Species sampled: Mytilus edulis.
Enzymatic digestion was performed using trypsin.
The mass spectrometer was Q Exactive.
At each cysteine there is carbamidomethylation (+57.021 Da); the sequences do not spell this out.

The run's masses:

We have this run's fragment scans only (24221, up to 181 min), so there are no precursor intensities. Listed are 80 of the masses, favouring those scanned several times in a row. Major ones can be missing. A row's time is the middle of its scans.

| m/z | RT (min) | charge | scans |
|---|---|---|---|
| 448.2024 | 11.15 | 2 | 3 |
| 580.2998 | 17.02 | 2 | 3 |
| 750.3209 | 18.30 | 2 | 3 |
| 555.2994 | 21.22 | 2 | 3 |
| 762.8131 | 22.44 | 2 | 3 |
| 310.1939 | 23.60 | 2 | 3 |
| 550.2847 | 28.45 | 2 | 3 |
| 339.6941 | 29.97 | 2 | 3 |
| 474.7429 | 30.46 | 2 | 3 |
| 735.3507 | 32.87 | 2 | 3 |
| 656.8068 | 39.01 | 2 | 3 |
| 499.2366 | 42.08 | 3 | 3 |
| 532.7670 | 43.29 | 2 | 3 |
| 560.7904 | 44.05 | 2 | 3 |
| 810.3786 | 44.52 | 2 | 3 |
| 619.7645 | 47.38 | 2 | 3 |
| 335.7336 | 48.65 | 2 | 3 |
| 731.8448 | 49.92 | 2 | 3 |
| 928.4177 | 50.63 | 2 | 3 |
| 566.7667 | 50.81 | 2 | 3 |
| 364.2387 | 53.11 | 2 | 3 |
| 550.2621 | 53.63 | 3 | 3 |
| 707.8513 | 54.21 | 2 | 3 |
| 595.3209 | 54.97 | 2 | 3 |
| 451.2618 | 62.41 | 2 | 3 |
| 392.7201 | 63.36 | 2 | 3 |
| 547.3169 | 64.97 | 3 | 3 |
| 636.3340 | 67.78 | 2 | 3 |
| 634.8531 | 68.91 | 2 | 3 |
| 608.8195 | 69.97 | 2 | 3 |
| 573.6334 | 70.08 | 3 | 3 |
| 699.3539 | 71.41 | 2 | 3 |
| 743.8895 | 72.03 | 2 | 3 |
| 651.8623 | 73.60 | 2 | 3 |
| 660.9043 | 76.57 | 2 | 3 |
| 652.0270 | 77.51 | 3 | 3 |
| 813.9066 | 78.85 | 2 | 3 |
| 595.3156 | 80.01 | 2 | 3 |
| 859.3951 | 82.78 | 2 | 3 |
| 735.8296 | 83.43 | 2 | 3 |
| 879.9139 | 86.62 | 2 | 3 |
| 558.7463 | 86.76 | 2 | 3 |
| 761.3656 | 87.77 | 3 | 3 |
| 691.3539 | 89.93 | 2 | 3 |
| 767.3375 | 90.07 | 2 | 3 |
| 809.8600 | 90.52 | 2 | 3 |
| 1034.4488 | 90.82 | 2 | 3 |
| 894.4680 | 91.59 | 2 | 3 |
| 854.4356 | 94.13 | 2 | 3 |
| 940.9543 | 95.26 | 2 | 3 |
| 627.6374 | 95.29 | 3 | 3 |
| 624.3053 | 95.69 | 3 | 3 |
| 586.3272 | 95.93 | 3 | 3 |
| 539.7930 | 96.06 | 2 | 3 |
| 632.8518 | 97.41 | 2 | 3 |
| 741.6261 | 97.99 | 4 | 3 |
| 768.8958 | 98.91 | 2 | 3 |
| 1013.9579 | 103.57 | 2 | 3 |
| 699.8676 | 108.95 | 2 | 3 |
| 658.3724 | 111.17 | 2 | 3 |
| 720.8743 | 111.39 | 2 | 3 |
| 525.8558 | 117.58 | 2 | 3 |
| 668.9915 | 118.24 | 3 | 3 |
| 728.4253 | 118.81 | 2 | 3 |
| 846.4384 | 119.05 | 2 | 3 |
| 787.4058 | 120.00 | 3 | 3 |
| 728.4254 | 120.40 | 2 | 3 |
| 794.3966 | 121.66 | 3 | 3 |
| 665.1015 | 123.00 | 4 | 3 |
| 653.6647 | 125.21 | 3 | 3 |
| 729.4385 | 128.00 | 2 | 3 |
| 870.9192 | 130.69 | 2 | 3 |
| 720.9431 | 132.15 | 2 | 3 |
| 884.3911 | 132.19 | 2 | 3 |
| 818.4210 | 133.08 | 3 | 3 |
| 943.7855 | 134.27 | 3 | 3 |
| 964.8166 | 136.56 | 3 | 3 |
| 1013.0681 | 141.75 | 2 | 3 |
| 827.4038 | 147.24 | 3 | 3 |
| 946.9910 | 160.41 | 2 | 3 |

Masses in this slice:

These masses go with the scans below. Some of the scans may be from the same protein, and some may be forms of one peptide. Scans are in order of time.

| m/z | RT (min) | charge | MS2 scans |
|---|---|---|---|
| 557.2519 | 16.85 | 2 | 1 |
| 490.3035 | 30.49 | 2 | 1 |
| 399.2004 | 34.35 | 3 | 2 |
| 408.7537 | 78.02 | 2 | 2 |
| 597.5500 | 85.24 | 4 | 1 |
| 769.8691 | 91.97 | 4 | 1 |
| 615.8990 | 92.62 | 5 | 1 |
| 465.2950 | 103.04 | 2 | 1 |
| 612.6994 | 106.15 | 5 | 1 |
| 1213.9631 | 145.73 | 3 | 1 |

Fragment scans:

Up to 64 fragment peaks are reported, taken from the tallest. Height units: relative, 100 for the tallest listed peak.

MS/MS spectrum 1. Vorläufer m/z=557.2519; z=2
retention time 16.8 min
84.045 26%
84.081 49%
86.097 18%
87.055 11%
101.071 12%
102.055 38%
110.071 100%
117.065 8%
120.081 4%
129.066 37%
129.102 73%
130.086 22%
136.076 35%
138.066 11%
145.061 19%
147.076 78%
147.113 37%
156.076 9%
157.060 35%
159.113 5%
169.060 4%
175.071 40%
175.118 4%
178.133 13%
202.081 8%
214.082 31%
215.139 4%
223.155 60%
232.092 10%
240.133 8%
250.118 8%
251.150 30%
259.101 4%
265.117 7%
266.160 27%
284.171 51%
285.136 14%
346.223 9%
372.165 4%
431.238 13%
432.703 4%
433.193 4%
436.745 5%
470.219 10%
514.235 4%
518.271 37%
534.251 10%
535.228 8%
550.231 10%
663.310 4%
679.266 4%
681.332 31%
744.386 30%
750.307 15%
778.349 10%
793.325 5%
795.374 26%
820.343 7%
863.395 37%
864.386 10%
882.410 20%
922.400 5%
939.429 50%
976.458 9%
Candidates:
* SSGSNYSFHK - 99%
Assigned peaks: 84.081 (imm. K-NH3) | 87.055 (imm. N) | 110.071 (imm. H) | 117.065 (SG-CO internal) | 120.081 (imm. F) | 129.102 (y_1-H2O) | 130.086 (y_1-NH3) | 136.076 (imm. Y) | 145.061 (SG internal) | 147.076 (a_2) | 147.113 (y_1) | 157.060 (b_2-H2O) | 175.071 (b_2) | 202.081 (SN internal) | 214.082 (b_3-H2O) | 232.092 (b_3) | 259.101 (GSN internal) | 266.160 (y_2-H2O) | 284.171 (y_2) | 285.136 (FH internal) | 372.165 (SFH internal) | 431.238 (y_3) | 432.703 (y_7-H2O^2) | 433.193 (y_7-NH3^2) | 470.219 (y_8^2) | 518.271 (y_4) | 535.228 (YSFH internal) | 681.332 (y_5) | 778.349 (y_6-NH3) | 795.374 (y_6) | 882.410 (y_7) | 922.400 (y_8-NH3) | 939.429 (y_8)

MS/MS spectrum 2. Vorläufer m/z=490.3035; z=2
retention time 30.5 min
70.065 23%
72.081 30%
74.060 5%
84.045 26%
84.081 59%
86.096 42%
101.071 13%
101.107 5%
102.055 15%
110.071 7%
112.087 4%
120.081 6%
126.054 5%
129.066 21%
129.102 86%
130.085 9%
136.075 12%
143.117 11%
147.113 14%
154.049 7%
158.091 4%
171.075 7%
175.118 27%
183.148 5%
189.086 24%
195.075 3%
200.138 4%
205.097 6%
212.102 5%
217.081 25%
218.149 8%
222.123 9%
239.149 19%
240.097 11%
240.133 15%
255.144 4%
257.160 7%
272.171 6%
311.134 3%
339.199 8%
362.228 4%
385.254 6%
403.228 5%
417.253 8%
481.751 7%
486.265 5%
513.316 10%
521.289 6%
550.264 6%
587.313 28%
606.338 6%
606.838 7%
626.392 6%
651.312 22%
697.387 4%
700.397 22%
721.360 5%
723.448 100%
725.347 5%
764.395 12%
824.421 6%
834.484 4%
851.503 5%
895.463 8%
Candidates:
* KQPIQLPR - 99%
Assigned peaks: 70.065 (imm. P) | 84.045 (imm. Q-NH3) | 84.081 (imm. K-NH3) | 86.096 (imm. L/I) | 101.071 (imm. Q) | 101.107 (a_1) | 112.087 (imm. R-NH3) | 158.091 (y_1-NH3) | 175.118 (y_1) | 239.149 (b_2-H2O) | 240.133 (b_2-NH3) | 255.144 (y_2-NH3) | 257.160 (b_2) | 272.171 (y_2) | 339.199 (QPI internal) | 362.228 (y_6^2) | 385.254 (y_3) | 513.316 (y_4) | 626.392 (y_5) | 723.448 (y_6) | 834.484 (y_7-NH3) | 851.503 (y_7)

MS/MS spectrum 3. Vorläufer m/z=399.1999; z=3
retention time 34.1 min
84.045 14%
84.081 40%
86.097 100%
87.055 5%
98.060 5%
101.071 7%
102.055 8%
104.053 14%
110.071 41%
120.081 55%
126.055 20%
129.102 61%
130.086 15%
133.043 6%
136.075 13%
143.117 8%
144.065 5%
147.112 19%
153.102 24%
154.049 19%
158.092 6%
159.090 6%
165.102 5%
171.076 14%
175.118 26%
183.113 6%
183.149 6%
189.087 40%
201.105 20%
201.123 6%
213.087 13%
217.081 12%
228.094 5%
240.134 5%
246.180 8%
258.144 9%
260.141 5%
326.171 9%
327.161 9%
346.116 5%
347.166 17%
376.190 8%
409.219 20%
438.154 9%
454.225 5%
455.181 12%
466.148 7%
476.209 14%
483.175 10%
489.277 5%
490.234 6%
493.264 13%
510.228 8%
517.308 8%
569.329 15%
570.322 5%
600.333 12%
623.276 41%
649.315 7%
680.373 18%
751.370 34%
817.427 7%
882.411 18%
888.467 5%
Candidates:
* CANHLPDIQK - 99%
Assigned peaks: 84.045 (imm. Q-NH3) | 84.081 (imm. K-NH3) | 86.097 (imm. L/I) | 87.055 (imm. N) | 101.071 (imm. Q) | 110.071 (imm. H) | 129.102 (y_1-H2O) | 130.086 (y_1-NH3) | 133.043 (a_1) | 147.112 (y_1) | 258.144 (y_2-NH3) | 326.171 (LPD internal) | 346.116 (b_3) | 454.225 (PDIQ internal) | 455.181 (a_4) | 466.148 (b_4-NH3) | 483.175 (b_4) | 600.333 (y_5)

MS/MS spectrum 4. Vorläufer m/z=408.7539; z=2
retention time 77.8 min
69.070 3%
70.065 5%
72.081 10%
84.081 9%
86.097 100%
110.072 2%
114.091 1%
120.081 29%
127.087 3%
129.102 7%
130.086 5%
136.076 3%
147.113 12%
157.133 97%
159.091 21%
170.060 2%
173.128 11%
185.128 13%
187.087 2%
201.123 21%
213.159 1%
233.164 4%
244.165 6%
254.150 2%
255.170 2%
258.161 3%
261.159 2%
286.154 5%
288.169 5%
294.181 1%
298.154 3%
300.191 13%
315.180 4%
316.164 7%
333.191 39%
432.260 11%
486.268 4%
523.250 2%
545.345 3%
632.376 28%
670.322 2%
Candidates:
* AISLVWK - 75%
* ALSIVWK - 25%
Assigned peaks for the leading candidate: 72.081 (imm. V) | 84.081 (imm. K-NH3) | 86.097 (imm. L/I) | 129.102 (y_1-H2O) | 130.086 (y_1-NH3) | 147.113 (y_1) | 157.133 (a_2) | 159.091 (imm. W) | 173.128 (IS-CO internal) | 185.128 (b_2) | 201.123 (IS internal) | 213.159 (LV internal) | 244.165 (a_3) | 254.150 (b_3-H2O) | 258.161 (VW-CO internal) | 286.154 (VW internal) | 300.191 (SLV internal) | 315.180 (y_2-H2O) | 316.164 (y_2-NH3) | 333.191 (y_2) | 432.260 (y_3) | 486.268 (SLVW internal) | 545.345 (y_4) | 632.376 (y_5)

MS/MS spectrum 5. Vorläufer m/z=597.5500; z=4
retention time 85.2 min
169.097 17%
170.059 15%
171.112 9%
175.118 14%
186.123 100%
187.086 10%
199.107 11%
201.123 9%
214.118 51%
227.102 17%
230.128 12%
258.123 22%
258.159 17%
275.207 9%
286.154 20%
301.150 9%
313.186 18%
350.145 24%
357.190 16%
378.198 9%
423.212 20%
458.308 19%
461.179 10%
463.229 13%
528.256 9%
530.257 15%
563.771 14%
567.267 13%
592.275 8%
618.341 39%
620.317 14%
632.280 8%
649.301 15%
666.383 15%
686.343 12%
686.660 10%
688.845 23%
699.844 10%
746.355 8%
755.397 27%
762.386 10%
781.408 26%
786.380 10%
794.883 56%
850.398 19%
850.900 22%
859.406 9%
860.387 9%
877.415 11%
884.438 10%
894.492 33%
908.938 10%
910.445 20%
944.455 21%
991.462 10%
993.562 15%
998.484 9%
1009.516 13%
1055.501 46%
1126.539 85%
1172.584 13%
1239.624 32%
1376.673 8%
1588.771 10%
Candidates:
* NVVWAVEPDHLAGNEHCGIIR selected as M+1 - 99%
Assigned peaks: 171.112 (AV internal) | 175.118 (y_1) | 186.123 (a_2) | 199.107 (EP-CO internal) | 214.118 (b_2) | 227.102 (EP internal) | 230.128 (WA-CO internal) | 258.123 (WA internal) | 258.159 (VW-CO internal) | 286.154 (VW internal) | 313.186 (b_3) | 350.145 (PDH internal) | 357.190 (VWA internal) | 378.198 (y_6^2) | 458.308 (y_4) | 463.229 (PDHL internal) | 528.256 (y_9^2) | 530.257 (y_14^3) | 563.771 (y_10^2) | 618.341 (y_5) | 620.317 (y_11^2) | 686.343 (b_13-NH3^2) | 688.845 (y_12^2) | 746.355 (y_13^2) | 755.397 (y_6) | 786.380 (y_14-NH3^2) | 794.883 (y_14^2) | 850.398 (y_15-H2O^2) | 850.900 (y_15-NH3^2) | 859.406 (y_15^2) | 884.438 (y_7) | 908.938 (y_16^2) | 944.455 (y_17^2) | 998.484 (y_8) | 1055.501 (y_9) | 1126.539 (y_10) | 1239.624 (y_11) | 1376.673 (y_12) | 1588.771 (y_14)

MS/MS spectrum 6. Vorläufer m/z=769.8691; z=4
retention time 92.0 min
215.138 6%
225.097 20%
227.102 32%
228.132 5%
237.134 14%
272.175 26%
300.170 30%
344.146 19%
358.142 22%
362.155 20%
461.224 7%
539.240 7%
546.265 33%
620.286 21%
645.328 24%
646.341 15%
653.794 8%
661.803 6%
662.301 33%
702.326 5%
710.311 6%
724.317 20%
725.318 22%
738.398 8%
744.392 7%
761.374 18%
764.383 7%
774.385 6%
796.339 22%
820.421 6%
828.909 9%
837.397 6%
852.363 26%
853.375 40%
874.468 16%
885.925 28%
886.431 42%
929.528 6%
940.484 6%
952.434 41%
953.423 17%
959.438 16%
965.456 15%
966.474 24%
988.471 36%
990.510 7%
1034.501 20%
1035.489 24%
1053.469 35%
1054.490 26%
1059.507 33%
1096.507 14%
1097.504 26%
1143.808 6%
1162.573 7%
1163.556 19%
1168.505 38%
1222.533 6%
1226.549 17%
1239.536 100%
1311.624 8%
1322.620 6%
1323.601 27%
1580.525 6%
Candidates:
* SHHVAFSAELTHPIENM[Oxidation]VADEVVHFDK selected as M+1 - 95%
Assigned peaks: 225.097 (b_2) | 344.146 (b_3-H2O) | 362.155 (b_3) | 461.224 (b_4) | 546.265 (y_4) | 645.328 (y_5) | 744.392 (y_6) | 764.383 (b_14^2) | 828.909 (b_15^2) | 837.397 (b_8) | 885.925 (b_16^2) | 886.431 (b_16^2 M+1) | 959.438 (b_17^2) | 988.471 (y_8) | 1035.489 (b_19-H2O^2) | 1059.507 (y_9) | 1162.573 (b_11-H2O)

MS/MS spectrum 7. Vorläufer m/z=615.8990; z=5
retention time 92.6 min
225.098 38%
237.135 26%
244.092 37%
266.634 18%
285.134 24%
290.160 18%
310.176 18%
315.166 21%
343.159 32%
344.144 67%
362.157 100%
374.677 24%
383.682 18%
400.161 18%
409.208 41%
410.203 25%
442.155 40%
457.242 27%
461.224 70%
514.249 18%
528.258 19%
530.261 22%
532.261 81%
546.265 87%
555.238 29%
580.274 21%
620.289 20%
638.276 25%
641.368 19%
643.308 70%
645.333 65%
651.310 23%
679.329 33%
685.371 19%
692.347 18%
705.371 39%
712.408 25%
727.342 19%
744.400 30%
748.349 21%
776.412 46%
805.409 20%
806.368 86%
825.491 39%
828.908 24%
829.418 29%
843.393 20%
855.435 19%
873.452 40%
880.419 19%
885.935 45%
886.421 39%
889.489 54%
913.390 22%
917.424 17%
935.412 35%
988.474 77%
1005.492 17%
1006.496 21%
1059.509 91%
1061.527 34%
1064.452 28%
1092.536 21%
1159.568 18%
Candidates:
* SHHVAFSAELTHPIENM[Oxidation]VADEVVHFDK - 99%
Assigned peaks: 225.098 (b_2) | 237.135 (HV internal) | 244.092 (EN internal) | 266.634 (b_5^2) | 285.134 (HF internal) | 344.144 (b_3-H2O) | 362.157 (b_3) | 374.677 (b_7-H2O^2) | 383.682 (b_7^2) | 400.161 (HFD internal) | 409.208 (y_3) | 410.203 (b_8-H2O^2) | 461.224 (b_4) | 514.249 (b_5-H2O) | 528.258 (y_4-H2O) | 530.261 (y_9^2) | 532.261 (b_5) | 546.265 (y_4) | 645.333 (y_5) | 679.329 (b_6) | 744.400 (y_6) | 748.349 (b_7-H2O) | 828.908 (b_15^2) | 855.435 (y_7-H2O) | 873.452 (y_7) | 885.935 (b_16^2) | 988.474 (y_8) | 1059.509 (y_9) | 1061.527 (b_10-H2O)
Probable co-eluting peptide: NPDDITQEEYGEFYK [z=3] - 310.176 (y_2) | 442.155 (b_4) | 457.242 (y_3) | 555.238 (b_5) | 643.308 (y_5) | 806.368 (y_6) | 913.390 (b_8) | 935.412 (y_7) | 1064.452 (y_8)

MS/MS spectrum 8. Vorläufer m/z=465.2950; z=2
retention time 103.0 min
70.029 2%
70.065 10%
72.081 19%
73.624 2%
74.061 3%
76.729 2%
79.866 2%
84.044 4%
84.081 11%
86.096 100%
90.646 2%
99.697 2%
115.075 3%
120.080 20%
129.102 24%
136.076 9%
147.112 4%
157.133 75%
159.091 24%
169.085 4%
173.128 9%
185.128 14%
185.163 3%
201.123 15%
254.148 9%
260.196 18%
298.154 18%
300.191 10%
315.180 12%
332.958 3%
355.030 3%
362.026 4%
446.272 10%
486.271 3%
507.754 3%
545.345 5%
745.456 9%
Candidates:
* AISLVWKL - 70%
* ALSIVWKL - 25%
Assigned peaks for the leading candidate: 72.081 (imm. V) | 84.081 (imm. K-NH3) | 86.096 (imm. L/I) | 157.133 (a_2) | 159.091 (imm. W) | 173.128 (IS-CO internal) | 185.128 (b_2) | 201.123 (IS internal) | 254.148 (b_3-H2O) | 260.196 (y_2) | 300.191 (SLV internal) | 315.180 (WK internal) | 446.272 (y_3) | 486.271 (SLVW internal) | 545.345 (y_4) | 745.456 (y_6)

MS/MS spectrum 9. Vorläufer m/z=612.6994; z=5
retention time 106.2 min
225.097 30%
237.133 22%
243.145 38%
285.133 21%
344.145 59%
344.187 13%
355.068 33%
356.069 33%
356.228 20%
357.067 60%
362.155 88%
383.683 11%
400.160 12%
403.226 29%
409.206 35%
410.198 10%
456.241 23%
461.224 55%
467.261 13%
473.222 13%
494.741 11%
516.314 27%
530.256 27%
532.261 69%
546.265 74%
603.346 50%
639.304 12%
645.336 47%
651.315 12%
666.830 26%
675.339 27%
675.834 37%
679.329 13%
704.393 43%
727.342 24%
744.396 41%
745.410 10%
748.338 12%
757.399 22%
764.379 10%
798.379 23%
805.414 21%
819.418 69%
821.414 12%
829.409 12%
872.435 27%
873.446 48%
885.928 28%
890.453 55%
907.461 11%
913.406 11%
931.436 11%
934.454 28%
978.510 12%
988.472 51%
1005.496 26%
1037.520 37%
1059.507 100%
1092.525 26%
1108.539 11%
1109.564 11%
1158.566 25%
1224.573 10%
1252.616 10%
Compared with scan 7, the neutral mass is about 16.00 Da lighter. Shared peaks include that scan's y_3, y_4, y_5, y_6, y_7, y_8, y_9 and y_9^2.
Candidates:
* SHHVAFSAELTHPIENMVADEVVHFDK - 99%
Assigned peaks: 225.097 (b_2) | 237.133 (HV internal) | 285.133 (HF internal) | 344.145 (b_3-H2O) | 362.155 (b_3) | 383.683 (b_7^2) | 400.160 (HFD internal) | 409.206 (y_3) | 410.198 (b_8-H2O^2) | 461.224 (b_4) | 494.741 (y_8^2) | 530.256 (y_9^2) | 532.261 (b_5) | 546.265 (y_4) | 645.336 (y_5) | 679.329 (b_6) | 744.396 (y_6) | 764.379 (b_14^2) | 873.446 (y_7) | 885.928 (b_16^2) | 931.436 (y_16-H2O^2) | 988.472 (y_8) | 1059.507 (y_9) | 1158.566 (y_10)

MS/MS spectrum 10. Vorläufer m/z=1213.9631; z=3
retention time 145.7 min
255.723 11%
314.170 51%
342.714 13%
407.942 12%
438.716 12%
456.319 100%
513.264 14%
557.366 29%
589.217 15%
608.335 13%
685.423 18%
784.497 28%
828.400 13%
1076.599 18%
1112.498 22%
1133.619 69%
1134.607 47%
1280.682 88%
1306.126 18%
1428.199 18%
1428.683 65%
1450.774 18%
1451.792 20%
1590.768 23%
Candidates:
* EALLQAYNEVVSDKNNVDWAVFGYEVQTPVLK selected as M+1 - 70%
* EALLQAYNEVVSDKNN[Deamidated]VDWAVFGYEVQTPVLK - 5%
* EALLQAYNEVVSDKN[Deamidated]NVDWAVFGYEVQTPVLK - 5%
* EALLQAYN[Deamidated]EVVSDKNNVDWAVFGYEVQTPVLK - 5%
Assigned peaks for the leading candidate: 314.170 (b_3) | 456.319 (y_4) | 557.366 (y_5) | 608.335 (b_6-H2O) | 685.423 (y_6) | 784.497 (y_7) | 1076.599 (y_9) | 1133.619 (y_10) | 1280.682 (y_11) | 1428.199 (b_25^2) | 1450.774 (y_13)

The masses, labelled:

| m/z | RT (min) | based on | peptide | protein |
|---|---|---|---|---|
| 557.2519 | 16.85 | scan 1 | SSGSNYSFHK | DBNL (A0A8S3VMV7) |
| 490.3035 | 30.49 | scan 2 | KQPIQLPR | DBNL (A0A8S3VMV7) |
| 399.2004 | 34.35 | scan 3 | CANHLPDIQK | DBNL (A0A8S3VMV7) |
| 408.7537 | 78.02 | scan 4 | AISLVWK (I or L uncertain) | Succinate dehydrogenase [ubiquinone] cytochrome b small subunit (A0A8S3UMG8) |
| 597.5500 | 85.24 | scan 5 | NVVWAVEPDHLAGNEHCGIIR selected as M+1 | MRC (A0A8S3SIN1) |
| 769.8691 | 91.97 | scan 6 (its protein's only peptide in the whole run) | SHHVAFSAELTHPIENM[Oxidation]VADEVVHFDK selected as M+1 | Heavy metal-binding protein HIP (A0A8S3R300) (rests on one peptide) |
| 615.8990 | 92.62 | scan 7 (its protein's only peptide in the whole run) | SHHVAFSAELTHPIENM[Oxidation]VADEVVHFDK | Heavy metal-binding protein HIP (A0A8S3R300) (rests on one peptide) |
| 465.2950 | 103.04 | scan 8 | AISLVWKL (I or L uncertain) | Succinate dehydrogenase [ubiquinone] cytochrome b small subunit (A0A8S3UMG8) |
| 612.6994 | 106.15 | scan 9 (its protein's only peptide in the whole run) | SHHVAFSAELTHPIENMVADEVVHFDK | Heavy metal-binding protein HIP (A0A8S3R300) (rests on one peptide) |
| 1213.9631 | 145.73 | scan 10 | EALLQAYNEVVSDKNNVDWAVFGYEVQTPVLK selected as M+1 (uncertain) | DBNL (A0A8S3VMV7) |

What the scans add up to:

- Scans 1, 2, 3 and 10: 4 peptides of DBNL (MEDL_67704, A0A8S3VMV7). These scans cover residues 10-41, 130-139, 168-177 and 349-356 of its 548 residues.
- Scans 4 and 8: 2 peptides of Succinate dehydrogenase [ubiquinone] cytochrome b small subunit (MEDL_55971, A0A8S3UMG8). These scans cover residues 159-166 of its 166 residues.